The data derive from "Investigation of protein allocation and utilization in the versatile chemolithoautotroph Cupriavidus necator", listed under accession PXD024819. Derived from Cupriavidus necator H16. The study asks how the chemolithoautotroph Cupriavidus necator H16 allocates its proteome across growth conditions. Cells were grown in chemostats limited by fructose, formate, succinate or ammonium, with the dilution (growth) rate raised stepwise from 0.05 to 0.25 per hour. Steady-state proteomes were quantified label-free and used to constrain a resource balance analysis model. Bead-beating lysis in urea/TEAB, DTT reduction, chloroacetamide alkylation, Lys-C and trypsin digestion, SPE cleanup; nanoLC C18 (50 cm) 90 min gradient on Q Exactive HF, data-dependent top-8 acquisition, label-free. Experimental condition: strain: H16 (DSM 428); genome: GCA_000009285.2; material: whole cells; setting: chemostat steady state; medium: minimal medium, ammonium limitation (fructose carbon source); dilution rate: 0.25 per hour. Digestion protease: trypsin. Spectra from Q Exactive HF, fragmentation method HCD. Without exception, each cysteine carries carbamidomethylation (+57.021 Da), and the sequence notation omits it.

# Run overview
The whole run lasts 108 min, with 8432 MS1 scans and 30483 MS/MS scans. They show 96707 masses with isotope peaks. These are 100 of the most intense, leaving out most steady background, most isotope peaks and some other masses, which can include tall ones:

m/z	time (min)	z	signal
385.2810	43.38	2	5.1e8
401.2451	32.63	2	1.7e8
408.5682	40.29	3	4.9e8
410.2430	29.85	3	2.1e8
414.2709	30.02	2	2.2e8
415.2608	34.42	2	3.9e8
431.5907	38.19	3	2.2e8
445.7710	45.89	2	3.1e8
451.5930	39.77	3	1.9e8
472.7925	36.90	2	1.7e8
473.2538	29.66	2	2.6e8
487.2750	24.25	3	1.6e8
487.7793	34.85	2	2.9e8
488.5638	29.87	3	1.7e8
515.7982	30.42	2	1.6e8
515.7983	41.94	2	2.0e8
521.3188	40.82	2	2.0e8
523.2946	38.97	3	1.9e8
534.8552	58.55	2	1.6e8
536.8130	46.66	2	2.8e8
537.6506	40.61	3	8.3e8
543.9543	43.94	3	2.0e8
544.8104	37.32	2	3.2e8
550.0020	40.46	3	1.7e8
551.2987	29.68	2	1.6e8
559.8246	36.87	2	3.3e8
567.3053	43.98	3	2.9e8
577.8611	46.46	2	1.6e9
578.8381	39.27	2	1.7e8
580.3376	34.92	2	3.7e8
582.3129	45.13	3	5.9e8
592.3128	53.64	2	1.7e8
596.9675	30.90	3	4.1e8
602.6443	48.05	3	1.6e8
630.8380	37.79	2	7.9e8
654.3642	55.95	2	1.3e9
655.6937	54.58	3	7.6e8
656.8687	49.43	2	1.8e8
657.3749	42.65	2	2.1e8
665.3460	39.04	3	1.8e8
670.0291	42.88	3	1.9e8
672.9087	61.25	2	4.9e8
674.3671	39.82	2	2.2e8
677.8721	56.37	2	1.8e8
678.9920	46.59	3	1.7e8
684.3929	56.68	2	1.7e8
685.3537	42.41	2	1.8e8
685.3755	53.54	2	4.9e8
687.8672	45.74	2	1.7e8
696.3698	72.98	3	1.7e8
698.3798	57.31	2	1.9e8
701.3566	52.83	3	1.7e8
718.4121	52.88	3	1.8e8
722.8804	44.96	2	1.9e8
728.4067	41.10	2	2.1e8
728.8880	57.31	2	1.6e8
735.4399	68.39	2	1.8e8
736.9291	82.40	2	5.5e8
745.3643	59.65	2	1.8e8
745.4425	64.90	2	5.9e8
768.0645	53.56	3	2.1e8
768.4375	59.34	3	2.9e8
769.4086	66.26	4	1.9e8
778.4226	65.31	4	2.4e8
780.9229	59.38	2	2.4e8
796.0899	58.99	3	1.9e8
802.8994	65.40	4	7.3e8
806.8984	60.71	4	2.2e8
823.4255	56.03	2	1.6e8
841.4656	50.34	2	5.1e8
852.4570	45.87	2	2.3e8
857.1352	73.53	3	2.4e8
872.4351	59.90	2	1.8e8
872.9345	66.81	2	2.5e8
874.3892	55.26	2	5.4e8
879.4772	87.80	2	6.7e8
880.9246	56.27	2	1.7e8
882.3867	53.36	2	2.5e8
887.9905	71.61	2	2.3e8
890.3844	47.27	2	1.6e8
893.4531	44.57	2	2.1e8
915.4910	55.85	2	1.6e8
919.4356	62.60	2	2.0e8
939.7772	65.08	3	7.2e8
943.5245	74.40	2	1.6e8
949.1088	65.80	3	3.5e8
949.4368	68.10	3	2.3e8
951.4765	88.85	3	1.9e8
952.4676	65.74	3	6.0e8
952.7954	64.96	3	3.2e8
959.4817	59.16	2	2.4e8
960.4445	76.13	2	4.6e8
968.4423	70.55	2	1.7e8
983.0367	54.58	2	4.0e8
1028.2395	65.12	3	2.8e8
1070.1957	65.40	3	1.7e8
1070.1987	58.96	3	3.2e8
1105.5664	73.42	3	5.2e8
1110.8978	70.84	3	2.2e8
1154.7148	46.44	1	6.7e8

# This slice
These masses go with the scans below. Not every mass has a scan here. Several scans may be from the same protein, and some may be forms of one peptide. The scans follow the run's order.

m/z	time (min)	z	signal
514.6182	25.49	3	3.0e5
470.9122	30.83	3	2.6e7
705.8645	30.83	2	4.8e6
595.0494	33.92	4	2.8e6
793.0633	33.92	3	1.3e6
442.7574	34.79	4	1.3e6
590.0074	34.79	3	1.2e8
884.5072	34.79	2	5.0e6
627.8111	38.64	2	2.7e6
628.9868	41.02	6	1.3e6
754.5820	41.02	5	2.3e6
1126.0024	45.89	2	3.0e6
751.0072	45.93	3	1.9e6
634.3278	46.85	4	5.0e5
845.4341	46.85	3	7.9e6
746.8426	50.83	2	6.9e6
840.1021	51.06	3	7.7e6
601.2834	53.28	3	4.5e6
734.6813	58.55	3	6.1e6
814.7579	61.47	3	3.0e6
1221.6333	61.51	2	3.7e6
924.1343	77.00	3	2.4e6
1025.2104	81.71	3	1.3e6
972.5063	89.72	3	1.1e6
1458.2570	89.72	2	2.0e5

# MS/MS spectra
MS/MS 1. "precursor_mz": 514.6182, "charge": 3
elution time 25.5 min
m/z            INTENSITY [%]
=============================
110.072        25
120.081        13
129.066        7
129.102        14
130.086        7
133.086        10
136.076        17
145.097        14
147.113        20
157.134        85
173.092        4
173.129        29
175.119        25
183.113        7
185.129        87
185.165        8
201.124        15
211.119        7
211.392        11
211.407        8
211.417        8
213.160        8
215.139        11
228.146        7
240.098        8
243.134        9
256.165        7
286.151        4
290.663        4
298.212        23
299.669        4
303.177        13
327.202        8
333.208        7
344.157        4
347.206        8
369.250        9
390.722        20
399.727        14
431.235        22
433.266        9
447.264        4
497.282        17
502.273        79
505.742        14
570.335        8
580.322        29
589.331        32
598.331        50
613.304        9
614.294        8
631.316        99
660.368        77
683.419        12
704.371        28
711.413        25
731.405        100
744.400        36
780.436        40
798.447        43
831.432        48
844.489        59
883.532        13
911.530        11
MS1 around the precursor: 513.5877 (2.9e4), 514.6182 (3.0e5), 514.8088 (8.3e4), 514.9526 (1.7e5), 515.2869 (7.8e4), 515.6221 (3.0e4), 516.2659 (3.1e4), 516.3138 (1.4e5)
Peptide call: ARPTATLSLEAQQR
P(correct): 0.99
Protein: RNA polymerase-binding transcription factor DksA (dksA1, Q0KF75)
Fragment ions: 631.316 is y5, 502.273 is y4, 598.331 is b6, 831.432 is y7, 798.447 is b8, 780.436 is b8-H2O, 744.400 is y6, 173.129 is internal-LS-CO, 580.322 is b6-H2O, 711.413 is b7, 175.119 is y1, 431.235 is y3, 390.722 is b8-H2O 2+, 497.282 is b5, 201.124 is internal-LS, 399.727 is b8 2+, 145.097 is internal-TA-CO, 883.532 is a9, 303.177 is y2, 683.419 is a7, 215.139 is internal-TL, 911.530 is b9, 243.134 is internal-LE, 613.304 is y5-H2O, 614.294 is y5-NH3, 347.206 is b7-H2O 2+, 570.335 is a6, 211.119 is b2-NH3, 183.113 is internal-LS-H2O, 228.146 is b2, 299.669 is b6 2+, 286.151 is y2-NH3, 447.264 is b9-H2O 2+, 173.092 is internal-TA, 290.663 is b6-H2O 2+

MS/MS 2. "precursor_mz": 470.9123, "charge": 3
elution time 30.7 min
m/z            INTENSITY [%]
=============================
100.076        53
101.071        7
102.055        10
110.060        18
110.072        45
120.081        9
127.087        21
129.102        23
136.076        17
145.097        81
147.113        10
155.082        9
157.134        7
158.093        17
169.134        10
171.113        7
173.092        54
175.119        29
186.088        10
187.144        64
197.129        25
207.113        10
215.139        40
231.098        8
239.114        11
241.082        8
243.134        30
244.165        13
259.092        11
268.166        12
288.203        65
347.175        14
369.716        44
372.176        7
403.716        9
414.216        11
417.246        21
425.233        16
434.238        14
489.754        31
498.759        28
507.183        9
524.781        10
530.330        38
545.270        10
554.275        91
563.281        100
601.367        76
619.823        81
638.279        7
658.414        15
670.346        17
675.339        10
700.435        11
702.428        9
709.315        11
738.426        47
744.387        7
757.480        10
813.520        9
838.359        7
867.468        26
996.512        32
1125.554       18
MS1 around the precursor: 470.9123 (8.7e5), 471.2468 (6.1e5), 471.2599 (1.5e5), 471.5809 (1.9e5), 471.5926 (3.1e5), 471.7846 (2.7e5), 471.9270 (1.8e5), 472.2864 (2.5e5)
Peptide call: ATIEEEHALELR
P(correct): 0.99
Protein: RNA polymerase-binding transcription factor DksA (dksA1, Q0KF75)
Fragment ions: 563.281 is y9 2+, 554.275 is y9-H2O 2+, 145.097 is a2, 619.823 is y10 2+, 601.367 is y5, 288.203 is y2, 187.144 is internal-TI-CO, 173.092 is b2, 738.426 is y6, 110.072 is imm(H), 369.716 is y6 2+, 215.139 is internal-TI, 530.330 is y4, 996.512 is y8, 489.754 is y8-H2O 2+, 243.134 is internal-IE, 175.119 is y1, 498.759 is y8 2+, 867.468 is y7, 197.129 is internal-TI-H2O, 417.246 is y3, 1125.554 is y9, 158.093 is y1-NH3, 670.346 is y11 2+, 425.233 is y7-H2O 2+, 434.238 is y7 2+, 268.166 is b3-H2O, 259.092 is internal-EE, 102.055 is imm(E), 155.082 is b2-H2O, 231.098 is internal-EE-CO, 241.082 is internal-EE-H2O, 372.176 is internal-IEE

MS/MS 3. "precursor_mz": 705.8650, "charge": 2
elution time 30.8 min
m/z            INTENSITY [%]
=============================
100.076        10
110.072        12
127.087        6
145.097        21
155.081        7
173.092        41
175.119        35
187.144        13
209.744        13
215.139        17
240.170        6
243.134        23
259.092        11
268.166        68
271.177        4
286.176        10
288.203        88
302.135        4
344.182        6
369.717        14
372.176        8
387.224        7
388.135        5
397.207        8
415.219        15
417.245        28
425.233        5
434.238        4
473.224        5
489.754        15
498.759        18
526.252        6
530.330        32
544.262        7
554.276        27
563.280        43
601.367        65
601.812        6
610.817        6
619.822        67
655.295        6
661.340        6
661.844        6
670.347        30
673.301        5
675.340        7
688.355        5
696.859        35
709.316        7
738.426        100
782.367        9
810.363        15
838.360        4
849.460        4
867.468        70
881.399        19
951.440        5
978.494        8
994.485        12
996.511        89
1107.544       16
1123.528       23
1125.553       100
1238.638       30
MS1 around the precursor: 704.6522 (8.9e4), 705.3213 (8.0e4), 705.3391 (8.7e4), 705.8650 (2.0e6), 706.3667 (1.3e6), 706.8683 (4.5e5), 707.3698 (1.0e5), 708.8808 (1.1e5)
Same neutral mass as scan 2, in a different charge state and at about the same time. Recurring here: scan 2's y7, y7 2+, y8, y8 2+, y9, y9 2+, y10 2+ and y11 2+.
Peptide call: ATIEEEHALELR
P(correct): 0.99
Protein: RNA polymerase-binding transcription factor DksA (dksA1, Q0KF75)
Fragment ions: 738.426 is y6, 1125.553 is y9, 996.511 is y8, 288.203 is y2, 867.468 is y7, 268.166 is b3-H2O, 619.822 is y10 2+, 601.367 is y5, 563.280 is y9 2+, 173.092 is b2, 696.859 is prec-H2O 2+, 175.119 is y1, 530.330 is y4, 670.347 is y11 2+, 1238.638 is y10, 417.245 is y3, 554.276 is y9-H2O 2+, 1123.528 is b10, 243.134 is internal-IE, 145.097 is a2, 881.399 is b8, 498.759 is y8 2+, 215.139 is internal-TI, 1107.544 is y9-H2O, 810.363 is b7, 415.219 is b4, 489.754 is y8-H2O 2+, 369.717 is y6 2+, 187.144 is internal-TI-CO, 994.485 is b9, 110.072 is imm(H), 259.092 is internal-EE, 286.176 is b3, 782.367 is a7, 978.494 is y8-H2O, 397.207 is b4-H2O, 372.176 is internal-IEE, 387.224 is a4, 155.081 is b2-H2O, 544.262 is b5, 661.844 is y11-H2O 2+ isotope, 526.252 is b5-H2O, 344.182 is internal-TIE, 610.817 is y10-H2O 2+, 655.295 is b6-H2O, 661.340 is y11-H2O 2+, 673.301 is b6, 388.135 is internal-EEE, 473.224 is internal-TIEE, 425.233 is y7-H2O 2+, 434.238 is y7 2+, 849.460 is y7-H2O, 271.177 is y2-NH3

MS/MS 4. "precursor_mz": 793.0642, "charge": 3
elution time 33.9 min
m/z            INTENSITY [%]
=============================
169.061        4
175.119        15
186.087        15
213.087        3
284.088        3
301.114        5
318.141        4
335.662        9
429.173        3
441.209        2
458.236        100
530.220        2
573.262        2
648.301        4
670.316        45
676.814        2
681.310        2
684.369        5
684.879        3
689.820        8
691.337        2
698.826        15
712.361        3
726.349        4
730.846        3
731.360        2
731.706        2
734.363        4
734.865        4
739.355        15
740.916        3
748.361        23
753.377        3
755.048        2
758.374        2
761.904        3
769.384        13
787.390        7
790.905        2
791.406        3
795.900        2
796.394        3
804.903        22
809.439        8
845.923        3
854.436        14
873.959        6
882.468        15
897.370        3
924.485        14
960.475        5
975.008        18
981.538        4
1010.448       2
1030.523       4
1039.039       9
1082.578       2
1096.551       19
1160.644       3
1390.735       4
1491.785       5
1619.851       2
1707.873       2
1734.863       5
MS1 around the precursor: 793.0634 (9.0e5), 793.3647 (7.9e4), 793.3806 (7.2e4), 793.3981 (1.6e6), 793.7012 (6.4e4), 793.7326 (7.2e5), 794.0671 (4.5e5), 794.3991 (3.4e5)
Peptide call: NADQTTEHLRETVIVPDPADR
P(correct): 0.99
Protein: RNA polymerase-binding transcription factor DksA (dksA1, Q0KF75)
Fragment ions: 458.236 is y4, 670.316 is y6, 748.361 is b13 2+, 804.903 is b14 2+, 1096.551 is y19 2+, 975.008 is y17 2+, 186.087 is b2, 882.468 is y8, 739.355 is b13-H2O 2+, 698.826 is b12 2+, 175.119 is y1, 924.485 is y16 2+, 854.436 is b15 2+, 769.384 is y7, 1039.039 is y18 2+, 335.662 is y6 2+, 689.820 is b12-H2O 2+, 809.439 is y14 2+, 787.390 is prec-NH3 3+, 873.959 is y15 2+, 960.475 is b17 2+, 301.114 is b3, 684.369 is y12 2+, 648.301 is b11 2+, 981.538 is y9, 1030.523 is y18-NH3 2+, 169.061 is b2-NH3, 740.916 is y13 2+, 845.923 is b15-NH3 2+, 796.394 is b14-NH3 2+, 897.370 is b8, 284.088 is b3-NH3, 213.087 is internal-PD, 429.173 is b4, 530.220 is b5, 441.209 is y4-NH3, 1707.873 is b15, 1082.578 is y10, 1010.448 is b9, 795.900 is b14-H2O 2+, 755.048 is y20 3+, 573.262 is y5

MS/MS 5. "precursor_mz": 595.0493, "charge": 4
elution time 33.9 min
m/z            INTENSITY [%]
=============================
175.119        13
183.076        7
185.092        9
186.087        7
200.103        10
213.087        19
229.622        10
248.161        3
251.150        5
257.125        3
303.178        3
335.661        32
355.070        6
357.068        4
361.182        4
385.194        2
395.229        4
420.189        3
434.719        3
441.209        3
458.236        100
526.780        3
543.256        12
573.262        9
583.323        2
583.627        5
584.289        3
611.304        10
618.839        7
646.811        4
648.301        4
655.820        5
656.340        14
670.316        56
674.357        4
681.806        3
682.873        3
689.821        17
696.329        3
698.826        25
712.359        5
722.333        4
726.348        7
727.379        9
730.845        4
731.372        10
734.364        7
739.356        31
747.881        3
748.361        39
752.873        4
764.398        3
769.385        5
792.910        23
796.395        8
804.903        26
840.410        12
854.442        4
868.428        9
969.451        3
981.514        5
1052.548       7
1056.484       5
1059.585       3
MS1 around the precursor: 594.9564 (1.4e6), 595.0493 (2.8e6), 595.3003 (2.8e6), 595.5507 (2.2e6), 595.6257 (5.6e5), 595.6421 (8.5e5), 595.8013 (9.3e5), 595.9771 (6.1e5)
The same neutral mass as scan 4, at another charge and at about the same time. Recurring here: scan 4's b14 2+, b15 2+, y1, y4, y5, y6, y6 2+ and y7.
Peptide call: NADQTTEHLRETVIVPDPADR
P(correct): 0.99
Protein: RNA polymerase-binding transcription factor DksA (dksA1, Q0KF75)
Fragment ions: 458.236 is y4, 670.316 is y6, 748.361 is b13 2+, 335.661 is y6 2+, 739.356 is b13-H2O 2+, 804.903 is b14 2+, 698.826 is b12 2+, 213.087 is internal-PD, 689.821 is b12-H2O 2+, 175.119 is y1, 731.372 is y19 3+, 229.622 is y4 2+, 185.092 is internal-PD-CO, 573.262 is y5, 796.395 is b14-NH3 2+, 186.087 is b2, 769.385 is y7, 361.182 is y3, 854.442 is b15 2+, 648.301 is b11 2+, 441.209 is y4-NH3, 385.194 is y7 2+
Probably mixed in: HLYEIASETQSEFTK, charge 3, m/z 594.96; its peaks: 248.161 is y2, 251.150 is b2, 395.229 is y3, 543.256 is b4, 611.304 is y5, 656.340 is b5, 727.379 is b6, 840.410 is y7, 969.451 is y8, 1056.484 is y9

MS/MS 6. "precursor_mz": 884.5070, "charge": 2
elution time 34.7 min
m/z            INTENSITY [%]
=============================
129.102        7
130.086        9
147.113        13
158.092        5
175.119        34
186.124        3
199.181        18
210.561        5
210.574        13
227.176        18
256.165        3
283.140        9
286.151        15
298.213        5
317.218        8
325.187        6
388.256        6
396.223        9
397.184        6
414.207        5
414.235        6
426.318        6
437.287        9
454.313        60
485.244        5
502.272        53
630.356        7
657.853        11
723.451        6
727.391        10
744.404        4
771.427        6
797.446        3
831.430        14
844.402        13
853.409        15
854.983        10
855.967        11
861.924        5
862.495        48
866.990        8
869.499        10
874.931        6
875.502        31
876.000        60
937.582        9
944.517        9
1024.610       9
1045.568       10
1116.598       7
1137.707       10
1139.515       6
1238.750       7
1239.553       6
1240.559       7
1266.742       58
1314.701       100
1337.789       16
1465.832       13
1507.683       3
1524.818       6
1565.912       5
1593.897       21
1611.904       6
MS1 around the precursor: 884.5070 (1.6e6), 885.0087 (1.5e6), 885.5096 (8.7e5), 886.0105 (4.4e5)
Relative to scan 1, the neutral mass is about 226.17 Da heavier. The peaks in common include scan 1's y1, y4, y6 and y7. Moved by the same mass: that scan's b2 to 454.313 (b4 here), b5 to 723.451 (b7 here), b7 to 937.582 (b9 here), b8 to 1024.610 (b10 here), b9 to 1137.707 (b11 here).
Peptide call: LLARPTATLSLEAQQR
P(correct): 0.99
Protein: RNA polymerase-binding transcription factor DksA (dksA1, Q0KF75)
Fragment ions: 1314.701 is y12, 454.313 is b4, 876.000 is prec-NH3 2+, 1266.742 is b12, 502.272 is y4, 175.119 is y1, 875.502 is prec-H2O 2+, 1593.897 is b15, 227.176 is b2, 199.181 is a2, 1337.789 is b13, 286.151 is y2-NH3, 831.430 is y7, 1465.832 is b14, 657.853 is y12 2+, 727.391 is y13-NH3 2+, 1045.568 is y9, 1137.707 is b11, 1024.610 is b10, 937.582 is b9, 437.287 is b4-NH3, 944.517 is y8, 1238.750 is a12, 1116.598 is y10, 1524.818 is y14-NH3, 723.451 is b7, 771.427 is y14 2+, 426.318 is a4, 298.213 is b3, 485.244 is y4-NH3, 158.092 is y1-NH3, 414.207 is y3-NH3, 744.404 is y6, 797.446 is b15 2+

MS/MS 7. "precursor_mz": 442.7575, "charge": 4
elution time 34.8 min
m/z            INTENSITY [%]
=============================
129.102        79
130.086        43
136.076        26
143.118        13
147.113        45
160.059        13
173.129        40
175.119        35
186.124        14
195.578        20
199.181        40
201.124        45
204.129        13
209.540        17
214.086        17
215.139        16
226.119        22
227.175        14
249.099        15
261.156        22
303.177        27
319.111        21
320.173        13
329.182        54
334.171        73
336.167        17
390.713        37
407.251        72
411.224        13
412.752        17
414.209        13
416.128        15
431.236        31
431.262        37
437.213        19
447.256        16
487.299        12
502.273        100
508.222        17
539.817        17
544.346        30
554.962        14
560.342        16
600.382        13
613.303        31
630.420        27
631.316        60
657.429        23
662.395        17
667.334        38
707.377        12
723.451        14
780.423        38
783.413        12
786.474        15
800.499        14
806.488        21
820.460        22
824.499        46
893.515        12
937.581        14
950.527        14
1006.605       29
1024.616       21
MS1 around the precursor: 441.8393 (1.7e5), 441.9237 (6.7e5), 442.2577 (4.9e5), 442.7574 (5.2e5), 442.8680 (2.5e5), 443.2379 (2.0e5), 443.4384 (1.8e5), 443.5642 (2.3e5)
Same neutral mass as scan 6, in a different charge state and at about the same time. Shared peaks include that scan's b2, b7, b9, b10, y1 and y4.
Peptide call: LLARPTATLSLEAQQR
P(correct): 0.99
Protein: RNA polymerase-binding transcription factor DksA (dksA1, Q0KF75)
Fragment ions: 502.273 is y4, 631.316 is y5, 824.499 is b8, 199.181 is a2, 175.119 is y1, 613.303 is y5-H2O, 431.236 is y3, 1006.605 is b10-H2O, 303.177 is y2, 806.488 is b8-H2O, 1024.616 is b10, 412.752 is b8 2+, 723.451 is b7, 227.175 is b2, 937.581 is b9, 414.209 is y3-NH3
Probably mixed in: RLHMELIGLNK, charge 3, m/z 441.92; its peaks: 147.113 is y1, 261.156 is y2, 407.251 is b3, 431.262 is y4, 544.346 is y5, 657.429 is y6, 667.334 is b5, 780.423 is b6, 786.474 is y7, 950.527 is b8

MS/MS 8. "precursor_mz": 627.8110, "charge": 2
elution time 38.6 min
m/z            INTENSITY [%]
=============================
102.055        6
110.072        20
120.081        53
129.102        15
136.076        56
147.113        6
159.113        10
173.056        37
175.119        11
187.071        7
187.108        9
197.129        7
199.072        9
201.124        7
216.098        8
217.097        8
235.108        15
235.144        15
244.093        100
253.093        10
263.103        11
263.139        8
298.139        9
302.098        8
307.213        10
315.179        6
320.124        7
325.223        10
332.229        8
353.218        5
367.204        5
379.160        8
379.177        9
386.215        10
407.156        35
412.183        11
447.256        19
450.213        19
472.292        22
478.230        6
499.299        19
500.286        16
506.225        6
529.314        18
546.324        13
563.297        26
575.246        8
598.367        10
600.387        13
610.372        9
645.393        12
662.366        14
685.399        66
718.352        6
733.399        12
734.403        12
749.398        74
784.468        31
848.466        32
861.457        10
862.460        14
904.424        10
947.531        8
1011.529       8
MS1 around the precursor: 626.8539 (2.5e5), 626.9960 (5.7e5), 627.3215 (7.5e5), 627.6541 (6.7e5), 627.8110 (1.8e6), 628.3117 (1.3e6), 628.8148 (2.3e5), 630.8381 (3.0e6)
Peptide call: DGAYVSVIAGM(ox)R
P(correct): 0.99
Protein: Hydrogenase expression/formation protein HoxO (hoxO, P31910)
Fragment ions: 244.093 is b3, 749.398 is y7, 685.399 is y7-CH4SO, 136.076 is imm(Y), 173.056 is b2, 407.156 is b4, 848.466 is y8, 784.468 is y8-CH4SO, 563.297 is y5, 450.213 is y4, 499.299 is y5-CH4SO, 235.108 is internal-AY, 235.144 is internal-YV-CO, 662.366 is y6, 175.119 is y1, 598.367 is y6-CH4SO, 159.113 is internal-VS-CO, 386.215 is y4-CH4SO, 379.177 is y3, 187.108 is internal-VS, 216.098 is a3, 947.531 is y9-CH4SO, 575.246 is b6-H2O, 379.160 is a4, 1011.529 is y9, 263.139 is internal-YV, 315.179 is y3-CH4SO, 478.230 is a5, 506.225 is b5

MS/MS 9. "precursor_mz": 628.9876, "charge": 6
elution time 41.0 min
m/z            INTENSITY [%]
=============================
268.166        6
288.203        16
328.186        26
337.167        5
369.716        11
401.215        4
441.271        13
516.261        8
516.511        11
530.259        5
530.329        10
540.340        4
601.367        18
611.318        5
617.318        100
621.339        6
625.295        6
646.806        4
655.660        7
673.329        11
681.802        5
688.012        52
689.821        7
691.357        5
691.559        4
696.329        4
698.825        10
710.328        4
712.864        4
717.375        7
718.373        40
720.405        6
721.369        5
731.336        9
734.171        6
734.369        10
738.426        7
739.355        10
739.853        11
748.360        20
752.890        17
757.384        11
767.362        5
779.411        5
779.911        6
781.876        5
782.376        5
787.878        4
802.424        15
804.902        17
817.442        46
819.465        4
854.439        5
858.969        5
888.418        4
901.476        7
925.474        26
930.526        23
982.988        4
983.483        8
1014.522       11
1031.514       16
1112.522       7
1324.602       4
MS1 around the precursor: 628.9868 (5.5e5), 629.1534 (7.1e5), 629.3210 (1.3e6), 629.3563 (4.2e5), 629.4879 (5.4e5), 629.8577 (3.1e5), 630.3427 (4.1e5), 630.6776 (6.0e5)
Compared with scan 4, this peptide measures about 1391.71 Da heavier. The peaks in common include that scan's b12 2+, b13 2+, b14 2+ and b15 2+. Moved by the same mass, divided by the ion's charge: scan 4's y6 2+ to 1031.514 (y18 2+ here).
Peptide call: NADQTTEHLRETVIVPDPADRATIEEEHALELR
P(correct): 0.90
Protein: RNA polymerase-binding transcription factor DksA (dksA1, Q0KF75)
Fragment ions: 617.318 is y16 3+, 688.012 is y18 3+, 925.474 is y16 2+, 748.360 is b13 2+, 601.367 is y5, 804.902 is b14 2+, 1031.514 is y18 2+, 288.203 is y2, 369.716 is y6 2+, 739.853 is b13-NH3 2+, 530.329 is y4, 739.355 is b13-H2O 2+, 698.825 is b12 2+, 983.483 is y17 2+ isotope, 655.660 is y17 3+, 738.426 is y6, 689.821 is b12-H2O 2+, 854.439 is b15 2+, 982.988 is y17 2+

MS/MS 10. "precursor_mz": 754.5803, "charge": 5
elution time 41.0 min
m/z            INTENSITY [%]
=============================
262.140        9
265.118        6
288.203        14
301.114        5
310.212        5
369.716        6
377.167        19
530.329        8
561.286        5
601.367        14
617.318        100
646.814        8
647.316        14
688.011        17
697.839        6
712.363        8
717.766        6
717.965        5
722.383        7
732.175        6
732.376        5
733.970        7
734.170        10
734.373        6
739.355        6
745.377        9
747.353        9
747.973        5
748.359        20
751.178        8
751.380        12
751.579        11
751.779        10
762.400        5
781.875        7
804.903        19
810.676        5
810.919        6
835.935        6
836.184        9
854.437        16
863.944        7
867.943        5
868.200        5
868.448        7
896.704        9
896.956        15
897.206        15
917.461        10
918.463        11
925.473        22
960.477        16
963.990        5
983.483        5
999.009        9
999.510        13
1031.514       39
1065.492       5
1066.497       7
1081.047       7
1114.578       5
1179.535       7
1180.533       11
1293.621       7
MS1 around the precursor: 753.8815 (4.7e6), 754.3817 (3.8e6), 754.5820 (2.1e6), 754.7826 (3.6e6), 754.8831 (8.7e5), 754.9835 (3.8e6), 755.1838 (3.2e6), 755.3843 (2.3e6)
Same neutral mass as scan 9, in a different charge state and at about the same time. Recurring here: scan 9's y2, y4, y5, y6 2+, y16 2+, y16 3+, y18 2+ and y18 3+.
Peptide call: NADQTTEHLRETVIVPDPADRATIEEEHALELR
P(correct): 0.90
Protein: RNA polymerase-binding transcription factor DksA (dksA1, Q0KF75)
Fragment ions: 617.318 is y16 3+, 1031.514 is y18 2+, 925.473 is y16 2+, 748.359 is b13 2+, 804.903 is b14 2+, 688.011 is y18 3+, 854.437 is b15 2+, 960.477 is b17 2+, 288.203 is y2, 601.367 is y5, 751.380 is prec-NH3 5+ isotope, 751.579 is prec-NH3 5+ 2nd isotope, 751.779 is prec-NH3 5+ 3rd isotope, 530.329 is y4, 751.178 is prec-NH3 5+, 1081.047 is y19 2+, 868.448 is y23 3+, 369.716 is y6 2+, 739.355 is b13-H2O 2+, 310.212 is internal-IVP, 867.943 is y15-H2O 2+, 301.114 is b3, 561.286 is y14 3+

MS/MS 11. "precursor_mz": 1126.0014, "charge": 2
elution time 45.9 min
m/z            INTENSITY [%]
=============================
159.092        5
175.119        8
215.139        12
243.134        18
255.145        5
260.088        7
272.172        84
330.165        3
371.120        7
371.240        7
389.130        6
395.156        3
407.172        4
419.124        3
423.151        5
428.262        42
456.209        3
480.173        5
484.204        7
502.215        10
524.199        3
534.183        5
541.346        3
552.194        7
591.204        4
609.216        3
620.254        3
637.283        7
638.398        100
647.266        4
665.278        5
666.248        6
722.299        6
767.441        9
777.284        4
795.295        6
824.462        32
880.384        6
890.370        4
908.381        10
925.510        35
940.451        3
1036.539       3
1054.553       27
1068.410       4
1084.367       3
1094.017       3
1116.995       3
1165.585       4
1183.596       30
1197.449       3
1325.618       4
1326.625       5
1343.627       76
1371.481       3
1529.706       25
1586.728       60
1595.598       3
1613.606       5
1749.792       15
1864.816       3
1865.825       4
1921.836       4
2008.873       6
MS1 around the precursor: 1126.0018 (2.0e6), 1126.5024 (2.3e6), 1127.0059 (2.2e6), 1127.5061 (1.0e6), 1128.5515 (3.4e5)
Peptide call: IESGDYGWCEETGEPIGVPR
P(correct): 0.99
Protein: RNA polymerase-binding transcription factor DksA (dksA1, Q0KF75)
Fragment ions: 638.398 is y6, 272.172 is y2, 1343.627 is y12, 1586.728 is y14, 428.262 is y4, 925.510 is y9, 824.462 is y8, 1183.596 is y11, 1054.553 is y10, 1529.706 is y13, 243.134 is b2, 1749.792 is y15, 215.139 is a2, 502.215 is b5, 908.381 is b8, 767.441 is y7, 175.119 is y1, 371.240 is y3, 637.283 is a6, 260.088 is internal-SGD, 484.204 is b5-H2O, 722.299 is b7, 2008.873 is y18, 880.384 is a8, 389.130 is internal-ESGD, 665.278 is b6, 1613.606 is b14, 423.151 is internal-SGDY, 1326.625 is y12-H2O isotope, 159.092 is imm(W), 255.145 is y2-NH3, 647.266 is b6-H2O, 1068.410 is b9, 1865.825 is y16 isotope, 1921.836 is y17, 1325.618 is y12-H2O, 1165.585 is y11-H2O, 890.370 is b8-H2O, 407.172 is internal-YGW, 1197.449 is b10, 1036.539 is y10-H2O, 1864.816 is y16, 1595.598 is b14-H2O, 541.346 is y5, 1116.995 is prec-H2O 2+, 330.165 is b3, 419.124 is internal-CEE

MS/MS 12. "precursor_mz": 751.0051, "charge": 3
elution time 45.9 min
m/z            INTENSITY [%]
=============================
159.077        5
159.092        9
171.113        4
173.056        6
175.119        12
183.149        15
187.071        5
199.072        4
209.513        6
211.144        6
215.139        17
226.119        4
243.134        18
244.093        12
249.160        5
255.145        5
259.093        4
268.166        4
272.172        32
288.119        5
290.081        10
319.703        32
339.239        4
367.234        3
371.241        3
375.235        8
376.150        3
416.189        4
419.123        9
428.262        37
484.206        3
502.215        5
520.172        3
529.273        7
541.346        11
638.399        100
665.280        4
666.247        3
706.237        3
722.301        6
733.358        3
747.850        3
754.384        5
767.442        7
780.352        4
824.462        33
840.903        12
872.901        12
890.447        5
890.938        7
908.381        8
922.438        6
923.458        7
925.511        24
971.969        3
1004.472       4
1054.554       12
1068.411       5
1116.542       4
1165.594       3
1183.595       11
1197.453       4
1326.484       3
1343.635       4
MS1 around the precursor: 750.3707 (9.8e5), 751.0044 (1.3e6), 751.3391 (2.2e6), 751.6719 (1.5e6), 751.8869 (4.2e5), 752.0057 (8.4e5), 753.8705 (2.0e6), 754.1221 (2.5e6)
Same neutral mass as scan 11, at another charge and at about the same time. Shared peaks include scan 11's y5, y6, y7, y8, y9, y10, y11 and y12.
Peptide call: IESGDYGWCEETGEPIGVPR
P(correct): 0.99
Protein: RNA polymerase-binding transcription factor DksA (dksA1, Q0KF75)
Fragment ions: 638.399 is y6, 428.262 is y4, 824.462 is y8, 319.703 is y6 2+, 272.172 is y2, 925.511 is y9, 243.134 is b2, 215.139 is a2, 183.149 is internal-PI-CO, 175.119 is y1, 1054.554 is y10, 541.346 is y5, 1183.595 is y11, 290.081 is internal-CE, 159.092 is imm(W), 419.123 is internal-CEE, 908.381 is b8, 767.442 is y7, 211.144 is internal-PI, 173.056 is internal-GD, 722.301 is b7, 187.071 is internal-GE, 255.145 is y2-NH3, 288.119 is internal-ETG, 502.215 is b5, 1068.411 is b9, 159.077 is internal-TG, 665.280 is b6, 268.166 is internal-PIG, 1343.635 is y12, 171.113 is internal-IG, 259.093 is internal-EE, 1197.453 is b10, 520.172 is internal-CEET, 1165.594 is y11-H2O, 484.206 is b5-H2O, 367.234 is internal-PIGV, 1326.484 is b11, 371.241 is y3

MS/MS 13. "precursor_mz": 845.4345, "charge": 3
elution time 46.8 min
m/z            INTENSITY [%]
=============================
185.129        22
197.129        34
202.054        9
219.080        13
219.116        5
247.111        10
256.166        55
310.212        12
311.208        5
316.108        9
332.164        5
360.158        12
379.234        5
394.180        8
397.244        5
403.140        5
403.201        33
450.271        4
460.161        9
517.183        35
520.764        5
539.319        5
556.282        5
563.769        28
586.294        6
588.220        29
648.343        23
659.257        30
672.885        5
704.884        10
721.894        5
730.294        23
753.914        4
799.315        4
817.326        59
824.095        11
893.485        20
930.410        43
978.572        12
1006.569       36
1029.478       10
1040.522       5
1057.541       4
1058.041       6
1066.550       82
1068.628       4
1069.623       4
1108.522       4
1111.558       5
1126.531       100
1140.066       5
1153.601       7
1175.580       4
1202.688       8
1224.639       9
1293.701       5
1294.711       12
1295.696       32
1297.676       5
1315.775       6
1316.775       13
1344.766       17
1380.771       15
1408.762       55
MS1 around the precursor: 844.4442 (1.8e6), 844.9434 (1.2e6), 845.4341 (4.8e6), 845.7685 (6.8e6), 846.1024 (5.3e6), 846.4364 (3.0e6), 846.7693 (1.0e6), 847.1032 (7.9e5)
Peptide call: ALAM(ox)PTSRPPSIGIPVISAAAGGSCH
P(correct): 0.99
Protein: Hydrogenase expression/formation protein HoxO (hoxO, P31910)
Fragment ions: 1126.531 is y12, 1066.550 is y22 2+, 817.326 is y9, 256.166 is b3, 1408.762 is b14, 930.410 is y10, 517.183 is y5, 197.129 is internal-PV, 403.201 is b4, 659.257 is y7, 588.220 is y6, 563.769 is y12 2+, 648.343 is b13 2+, 730.294 is y8, 185.129 is b2, 1344.766 is b14-CH4SO, 1380.771 is a14, 219.080 is internal-AM(ox), 310.212 is internal-IPV, 824.095 is prec-CH4SO 3+, 1029.478 is y11, 704.884 is b14 2+, 460.161 is y4, 316.108 is y2, 1058.041 is y22-NH3 2+, 1140.066 is y23 2+, 397.244 is internal-PVIS, 539.319 is internal-PVISAA, 332.164 is internal-LAM(ox), 403.140 is y3, 1175.580 is y24 2+, 1057.541 is y22-H2O 2+, 1108.522 is y12-H2O, 799.315 is y9-H2O

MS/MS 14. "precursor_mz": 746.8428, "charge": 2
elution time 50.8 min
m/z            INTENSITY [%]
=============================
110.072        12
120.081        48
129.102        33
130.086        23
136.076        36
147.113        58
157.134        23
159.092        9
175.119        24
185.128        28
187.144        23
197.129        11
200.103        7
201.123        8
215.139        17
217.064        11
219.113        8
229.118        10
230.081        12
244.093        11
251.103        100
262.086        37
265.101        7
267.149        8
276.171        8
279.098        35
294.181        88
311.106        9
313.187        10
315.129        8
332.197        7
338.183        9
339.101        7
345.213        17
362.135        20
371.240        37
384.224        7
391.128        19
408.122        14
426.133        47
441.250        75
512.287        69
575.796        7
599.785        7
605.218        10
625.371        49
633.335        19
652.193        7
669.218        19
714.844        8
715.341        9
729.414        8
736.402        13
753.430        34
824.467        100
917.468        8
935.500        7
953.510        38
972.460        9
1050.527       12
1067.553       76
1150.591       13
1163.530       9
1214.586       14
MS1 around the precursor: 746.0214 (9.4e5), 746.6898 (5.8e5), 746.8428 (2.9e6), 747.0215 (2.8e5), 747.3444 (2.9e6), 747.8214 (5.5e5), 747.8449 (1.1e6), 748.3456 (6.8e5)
Peptide call: DYM(ox)NEAQLAFFK
P(correct): 0.99
Protein: RNA polymerase-binding transcription factor DksA (dksA1, Q0KF75)
Fragment ions: 824.467 is y7, 251.103 is a2, 294.181 is y2, 1067.553 is y9, 441.250 is y3, 512.287 is y4, 147.113 is y1, 625.371 is y5, 120.081 is imm(F), 426.133 is b3, 953.510 is y8, 262.086 is internal-M(ox)N, 136.076 is imm(Y), 279.098 is b2, 753.430 is y6, 129.102 is y1-H2O, 185.128 is internal-LA, 157.134 is internal-LA-CO, 130.086 is y1-NH3, 362.135 is b3-CH4SO, 391.128 is internal-M(ox)NE, 669.218 is b5, 408.122 is b3-H2O, 1214.586 is y10, 1150.591 is y10-CH4SO, 736.402 is y6-NH3, 1050.527 is y9-NH3, 244.093 is internal-NE, 605.218 is b5-CH4SO, 313.187 is internal-AQL, 311.106 is internal-YM(ox), 715.341 is prec-CH4SO 2+ isotope, 276.171 is y2-H2O, 219.113 is internal-AF, 714.844 is prec-CH4SO 2+, 315.129 is internal-NEA, 652.193 is b5-NH3, 332.197 is internal-LAF, 200.103 is internal-AQ, 384.224 is internal-AQLA, 935.500 is y8-H2O

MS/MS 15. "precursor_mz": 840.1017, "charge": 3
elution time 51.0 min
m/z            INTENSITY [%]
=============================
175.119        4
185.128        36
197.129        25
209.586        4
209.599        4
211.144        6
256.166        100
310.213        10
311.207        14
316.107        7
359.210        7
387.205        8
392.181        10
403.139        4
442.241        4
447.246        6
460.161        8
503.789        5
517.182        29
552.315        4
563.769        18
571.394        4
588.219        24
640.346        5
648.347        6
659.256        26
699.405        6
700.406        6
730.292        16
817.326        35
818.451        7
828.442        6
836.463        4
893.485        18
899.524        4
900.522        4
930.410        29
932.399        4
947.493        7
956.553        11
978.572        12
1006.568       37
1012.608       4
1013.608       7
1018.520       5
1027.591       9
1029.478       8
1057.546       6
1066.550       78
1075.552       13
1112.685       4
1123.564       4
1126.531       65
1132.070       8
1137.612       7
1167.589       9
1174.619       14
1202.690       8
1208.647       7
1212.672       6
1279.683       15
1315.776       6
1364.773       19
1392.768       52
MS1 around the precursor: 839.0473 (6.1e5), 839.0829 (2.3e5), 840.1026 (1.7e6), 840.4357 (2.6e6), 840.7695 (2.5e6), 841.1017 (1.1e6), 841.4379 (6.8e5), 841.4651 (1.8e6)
Against scan 13, the neutral mass is about 16.00 Da lighter. Shared peaks include that scan's y7, y8, y9, y10, y11, y12, y12 2+ and y22 2+. Moved by the same mass, divided by the ion's charge: that scan's b4 to 387.205, b13 2+ to 640.346, b14 to 1392.768, y23 2+ to 1132.070, y24 2+ to 1167.589.
Peptide call: ALAMPTSRPPSIGIPVISAAAGGSCH
P(correct): 0.99
Protein: Hydrogenase expression/formation protein HoxO (hoxO, P31910)
Fragment ions: 256.166 is b3, 1066.550 is y22 2+, 1126.531 is y12, 1392.768 is b14, 185.128 is b2, 817.326 is y9, 517.182 is y5, 930.410 is y10, 659.256 is y7, 197.129 is internal-PV, 588.219 is y6, 1364.773 is a14, 563.769 is y12 2+, 730.292 is y8, 1279.683 is b13, 310.213 is internal-IPV, 1167.589 is y24 2+, 387.205 is b4, 1132.070 is y23 2+, 460.161 is y4, 1029.478 is y11, 316.107 is y2, 359.210 is a4, 1057.546 is y22-H2O 2+, 828.442 is b8, 211.144 is internal-IP, 640.346 is b13 2+, 403.139 is y3, 1123.564 is y23-NH3 2+, 442.241 is internal-PTSR

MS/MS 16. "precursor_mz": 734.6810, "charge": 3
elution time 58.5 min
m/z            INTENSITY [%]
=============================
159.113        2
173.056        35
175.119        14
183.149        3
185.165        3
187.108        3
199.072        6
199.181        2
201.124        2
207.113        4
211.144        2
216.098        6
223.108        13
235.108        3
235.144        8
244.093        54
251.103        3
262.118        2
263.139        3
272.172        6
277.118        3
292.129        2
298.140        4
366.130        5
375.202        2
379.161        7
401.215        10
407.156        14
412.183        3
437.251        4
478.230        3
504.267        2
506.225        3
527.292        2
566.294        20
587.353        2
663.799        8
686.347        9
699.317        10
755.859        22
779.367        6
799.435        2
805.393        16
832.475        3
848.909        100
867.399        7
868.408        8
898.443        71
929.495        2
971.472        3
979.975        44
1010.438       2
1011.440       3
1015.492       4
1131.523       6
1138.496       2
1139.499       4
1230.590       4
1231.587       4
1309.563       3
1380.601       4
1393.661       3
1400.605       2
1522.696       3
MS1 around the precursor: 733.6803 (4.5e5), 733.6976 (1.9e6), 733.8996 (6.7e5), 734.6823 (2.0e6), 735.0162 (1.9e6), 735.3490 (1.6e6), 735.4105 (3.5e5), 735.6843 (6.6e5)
Compared with scan 8, the neutral mass is about 947.41 Da heavier. Shared peaks include that scan's b2, b3, b4, b5 and y1.
Peptide call: DGAYVSVIAGMRDWDEYVR
P(correct): 0.99
Protein: Hydrogenase expression/formation protein HoxO (hoxO, P31910)
Fragment ions: 848.909 is y14 2+, 898.443 is y15 2+, 244.093 is b3, 979.975 is y16 2+, 173.056 is b2, 755.859 is y12 2+, 566.294 is y4, 407.156 is b4, 175.119 is y1, 699.317 is y11 2+, 235.144 is internal-YV-CO, 663.799 is y10 2+, 867.399 is y6, 379.161 is a4, 216.098 is a3, 437.251 is y3, 1380.601 is y11-NH3, 207.113 is internal-AY-CO, 1015.492 is y17 2+, 235.108 is internal-AY, 1309.563 is y10-NH3, 506.225 is b5, 263.139 is internal-YV, 478.230 is a5, 187.108 is internal-VS, 292.129 is internal-GAY, 159.113 is internal-VS-CO

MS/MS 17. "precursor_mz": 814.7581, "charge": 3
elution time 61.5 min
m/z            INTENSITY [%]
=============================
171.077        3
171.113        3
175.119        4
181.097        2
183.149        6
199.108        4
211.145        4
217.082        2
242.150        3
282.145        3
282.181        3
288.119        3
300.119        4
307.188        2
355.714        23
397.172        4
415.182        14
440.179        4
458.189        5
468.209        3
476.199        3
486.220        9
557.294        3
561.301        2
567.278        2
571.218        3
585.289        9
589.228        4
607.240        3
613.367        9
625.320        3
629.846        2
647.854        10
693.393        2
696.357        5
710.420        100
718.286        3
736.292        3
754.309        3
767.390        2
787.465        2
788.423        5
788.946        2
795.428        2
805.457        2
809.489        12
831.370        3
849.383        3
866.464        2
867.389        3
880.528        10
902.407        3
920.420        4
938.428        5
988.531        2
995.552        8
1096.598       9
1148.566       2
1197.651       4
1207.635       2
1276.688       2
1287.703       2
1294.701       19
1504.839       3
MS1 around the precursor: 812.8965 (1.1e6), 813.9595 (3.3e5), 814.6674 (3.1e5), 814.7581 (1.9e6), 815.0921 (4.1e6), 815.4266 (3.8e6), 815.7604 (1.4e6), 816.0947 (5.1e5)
Peptide call: STESAMFLAPIPTTDAVPPVIER
P(correct): 0.99
Protein: Hydrogenase expression/formation protein HoxO (hoxO, P31910)
Fragment ions: 710.420 is y6, 355.714 is y6 2+, 1294.701 is y12, 415.182 is internal-PTTD, 809.489 is y7, 647.854 is y12 2+, 880.528 is y8, 486.220 is internal-PTTDA, 585.289 is internal-PTTDAV, 613.367 is y5, 1096.598 is y10, 995.552 is y9, 183.149 is internal-PI-CO, 458.189 is b5-H2O, 938.428 is b9, 175.119 is y1, 920.420 is b9-H2O, 300.119 is b3-H2O, 1197.651 is y11, 199.108 is internal-PT, 211.145 is internal-PI, 589.228 is b6-H2O, 171.113 is internal-AV, 476.199 is b5, 625.320 is internal-PIPTTD, 288.119 is internal-ESA, 867.389 is b8, 754.309 is b7, 282.181 is internal-LAP, 736.292 is b7-H2O, 171.077 is b2-H2O, 607.240 is b6, 1504.839 is y14, 849.383 is b8-H2O, 693.393 is y6-NH3, 1276.688 is y12-H2O, 181.097 is internal-PT-H2O, 1148.566 is b11, 307.188 is y5 2+, 217.082 is internal-ES

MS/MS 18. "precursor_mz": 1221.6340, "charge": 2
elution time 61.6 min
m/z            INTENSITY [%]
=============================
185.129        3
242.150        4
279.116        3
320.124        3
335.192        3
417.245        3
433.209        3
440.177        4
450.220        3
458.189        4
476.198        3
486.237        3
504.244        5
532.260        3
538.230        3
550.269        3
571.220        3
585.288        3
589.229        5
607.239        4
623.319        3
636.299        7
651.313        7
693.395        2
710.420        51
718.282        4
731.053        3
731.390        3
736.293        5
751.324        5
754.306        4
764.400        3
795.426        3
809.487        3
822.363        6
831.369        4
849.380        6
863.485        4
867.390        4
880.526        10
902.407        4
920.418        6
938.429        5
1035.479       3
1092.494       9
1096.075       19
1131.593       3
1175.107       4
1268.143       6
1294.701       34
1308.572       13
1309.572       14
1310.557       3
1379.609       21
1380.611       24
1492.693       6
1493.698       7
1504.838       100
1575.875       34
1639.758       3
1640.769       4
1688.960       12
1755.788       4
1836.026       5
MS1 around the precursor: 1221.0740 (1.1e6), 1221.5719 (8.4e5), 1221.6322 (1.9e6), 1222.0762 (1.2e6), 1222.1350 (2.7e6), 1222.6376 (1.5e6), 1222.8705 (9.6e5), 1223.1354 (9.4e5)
Same neutral mass as scan 17, at another charge and at about the same time. Recurring here: scan 17's b7, b8, b9, y6, y7, y8, y12 and y14.
Peptide call: STESAMFLAPIPTTDAVPPVIER
P(correct): 0.99
Protein: Hydrogenase expression/formation protein HoxO (hoxO, P31910)
Fragment ions: 1504.838 is y14, 710.420 is y6, 1575.875 is y15, 1294.701 is y12, 1688.960 is y16, 880.526 is y8, 849.380 is b8-H2O, 920.418 is b9-H2O, 1836.026 is y17, 938.429 is b9, 589.229 is b6-H2O, 736.293 is b7-H2O, 458.189 is b5-H2O, 754.306 is b7, 867.390 is b8, 607.239 is b6, 476.198 is b5, 417.245 is y3, 1035.479 is b10, 185.129 is internal-LA, 279.116 is internal-MF, 809.487 is y7, 585.288 is internal-PTTDAV, 693.395 is y6-NH3

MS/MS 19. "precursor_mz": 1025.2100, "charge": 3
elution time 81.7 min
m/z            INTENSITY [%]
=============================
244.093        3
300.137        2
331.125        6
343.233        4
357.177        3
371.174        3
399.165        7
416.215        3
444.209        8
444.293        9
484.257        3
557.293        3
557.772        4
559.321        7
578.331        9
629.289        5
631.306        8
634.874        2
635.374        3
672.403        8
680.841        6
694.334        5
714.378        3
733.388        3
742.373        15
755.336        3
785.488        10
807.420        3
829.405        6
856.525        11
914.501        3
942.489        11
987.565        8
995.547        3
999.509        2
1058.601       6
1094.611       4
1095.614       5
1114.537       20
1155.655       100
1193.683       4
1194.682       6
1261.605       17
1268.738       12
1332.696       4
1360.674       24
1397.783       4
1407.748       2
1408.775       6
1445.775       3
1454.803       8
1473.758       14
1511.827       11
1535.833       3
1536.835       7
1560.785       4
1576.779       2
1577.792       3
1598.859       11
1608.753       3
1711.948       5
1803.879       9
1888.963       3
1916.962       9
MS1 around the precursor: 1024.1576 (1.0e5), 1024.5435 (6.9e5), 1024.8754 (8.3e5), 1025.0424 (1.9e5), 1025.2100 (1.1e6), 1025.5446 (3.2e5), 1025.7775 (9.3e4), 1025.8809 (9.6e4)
Peptide call: RVDEEISLGDFVLSGGELPAMALIDAVVR selected as M+2
P(correct): 0.99
Protein: tRNA (guanine-N(1)-)-methyltransferase (trmD, Q0KD79)
Fragment ions: 1155.655 is y11, 1360.674 is b12, 1114.537 is b10, 1261.605 is b11, 742.373 is b6, 1473.758 is b13, 1268.738 is y12, 1598.859 is y16, 856.525 is y8, 1511.827 is y15, 942.489 is b8, 785.488 is y7, 578.331 is y11 2+, 1916.962 is b18, 444.293 is y4, 1803.879 is b17, 672.403 is y6, 987.565 is y9, 631.306 is b11 2+, 1454.803 is y14, 559.321 is y5, 331.125 is internal-SGGE, 680.841 is b12 2+, 829.405 is b7, 1058.601 is y10, 1711.948 is y17, 629.289 is b5, 1560.785 is b14, 1397.783 is y13, 557.772 is b10 2+, 244.093 is internal-GGE, 484.257 is internal-PAMAL, 357.177 is internal-GGEL, 635.374 is y12 2+ isotope, 371.174 is internal-PAMA, 714.378 is a6, 1888.963 is a18, 634.874 is y12 2+, 300.137 is internal-PAM, 999.509 is b9

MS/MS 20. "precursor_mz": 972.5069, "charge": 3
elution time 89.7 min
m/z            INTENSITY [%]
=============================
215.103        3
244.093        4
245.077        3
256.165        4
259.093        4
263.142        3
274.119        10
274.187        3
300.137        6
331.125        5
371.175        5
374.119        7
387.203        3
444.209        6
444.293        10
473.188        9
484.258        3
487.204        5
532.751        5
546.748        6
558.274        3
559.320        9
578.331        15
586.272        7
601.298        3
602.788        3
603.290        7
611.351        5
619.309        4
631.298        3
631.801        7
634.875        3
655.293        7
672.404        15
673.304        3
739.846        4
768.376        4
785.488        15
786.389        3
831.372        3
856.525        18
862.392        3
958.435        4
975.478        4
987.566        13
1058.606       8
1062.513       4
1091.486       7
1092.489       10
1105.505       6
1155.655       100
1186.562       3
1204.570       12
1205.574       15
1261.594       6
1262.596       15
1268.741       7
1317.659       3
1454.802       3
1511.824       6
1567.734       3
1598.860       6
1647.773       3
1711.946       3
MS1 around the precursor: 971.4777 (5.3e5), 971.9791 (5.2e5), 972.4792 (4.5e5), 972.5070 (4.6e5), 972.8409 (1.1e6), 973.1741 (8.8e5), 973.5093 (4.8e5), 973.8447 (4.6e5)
Peptide call: VDEEISLGDFVLSGGELPAMALIDAVVR
P(correct): 0.99
Protein: tRNA (guanine-N(1)-)-methyltransferase (trmD, Q0KD79)
Fragment ions: 1155.655 is y11, 856.525 is y8, 785.488 is y7, 1205.574 is b11 isotope, 672.404 is y6, 578.331 is y11 2+, 987.566 is y9, 1204.570 is b11, 444.293 is y4, 559.320 is y5, 473.188 is b4, 1058.606 is y10, 374.119 is internal-DEE, 1268.741 is y12, 586.272 is b5, 655.293 is b6-H2O, 1511.824 is y15, 1105.505 is b10, 300.137 is internal-PAM, 1598.860 is y16, 371.175 is internal-PAMA, 331.125 is internal-SGGE, 487.204 is internal-DEEI, 958.435 is b9, 259.093 is internal-EE, 768.376 is b7-H2O, 244.093 is internal-GGE, 484.258 is internal-PAMAL, 215.103 is b2, 1186.562 is b11-H2O, 1317.659 is b12, 1454.802 is y14, 634.875 is y12 2+, 1647.773 is b16, 245.077 is internal-DE, 274.187 is y2, 786.389 is b7, 387.203 is internal-AMAL, 673.304 is b6, 1711.946 is y17, 558.274 is a5

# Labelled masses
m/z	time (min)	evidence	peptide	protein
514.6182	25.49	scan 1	ARPTATLSLEAQQR	dksA1
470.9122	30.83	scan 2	ATIEEEHALELR	dksA1
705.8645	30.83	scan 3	ATIEEEHALELR	dksA1
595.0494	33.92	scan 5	NADQTTEHLRETVIVPDPADR	dksA1
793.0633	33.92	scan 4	NADQTTEHLRETVIVPDPADR	dksA1
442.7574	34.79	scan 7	LLARPTATLSLEAQQR	dksA1
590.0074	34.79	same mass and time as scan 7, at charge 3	LLARPTATLSLEAQQR	dksA1
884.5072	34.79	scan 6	LLARPTATLSLEAQQR	dksA1
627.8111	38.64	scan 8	DGAYVSVIAGM(ox)R	hoxO
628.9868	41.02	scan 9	NADQTTEHLRETVIVPDPADRATIEEEHALELR	dksA1
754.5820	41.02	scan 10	NADQTTEHLRETVIVPDPADRATIEEEHALELR	dksA1
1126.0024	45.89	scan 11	IESGDYGWCEETGEPIGVPR	dksA1
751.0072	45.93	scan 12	IESGDYGWCEETGEPIGVPR	dksA1
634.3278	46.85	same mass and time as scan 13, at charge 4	ALAM(ox)PTSRPPSIGIPVISAAAGGSCH	hoxO
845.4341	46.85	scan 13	ALAM(ox)PTSRPPSIGIPVISAAAGGSCH	hoxO
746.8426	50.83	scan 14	DYM(ox)NEAQLAFFK	dksA1
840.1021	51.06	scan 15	ALAMPTSRPPSIGIPVISAAAGGSCH	hoxO
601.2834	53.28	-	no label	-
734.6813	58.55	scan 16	DGAYVSVIAGMRDWDEYVR	hoxO
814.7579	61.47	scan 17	STESAMFLAPIPTTDAVPPVIER	hoxO
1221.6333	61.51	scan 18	STESAMFLAPIPTTDAVPPVIER	hoxO
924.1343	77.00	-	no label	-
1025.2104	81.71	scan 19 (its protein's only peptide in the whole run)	RVDEEISLGDFVLSGGELPAMALIDAVVR selected as M+2	trmD (rests on one peptide)
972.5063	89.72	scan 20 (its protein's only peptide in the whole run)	VDEEISLGDFVLSGGELPAMALIDAVVR	trmD (rests on one peptide)
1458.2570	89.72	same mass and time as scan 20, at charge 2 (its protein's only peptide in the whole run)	VDEEISLGDFVLSGGELPAMALIDAVVR	trmD (rests on one peptide)

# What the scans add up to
- Scans 1, 2, 3, 4, 5, 6, 7, 9, 10, 11, 12 and 14: 7 peptides of RNA polymerase-binding transcription factor DksA (dksA1, Q0KF75). These scans cover residues 108-119, 132-164 and 183-218 of its 228 residues.
- Scans 8, 13, 15, 16, 17 and 18: 4 peptides of Hydrogenase expression/formation protein HoxO (hoxO, P31910). These scans cover residues 2-24, 113-131 and 136-161 of its 161 residues.
- Scans 19 and 20: 2 peptides of tRNA (guanine-N(1)-)-methyltransferase (trmD, Q0KD79). These scans cover residues 130-158 of its 260 residues.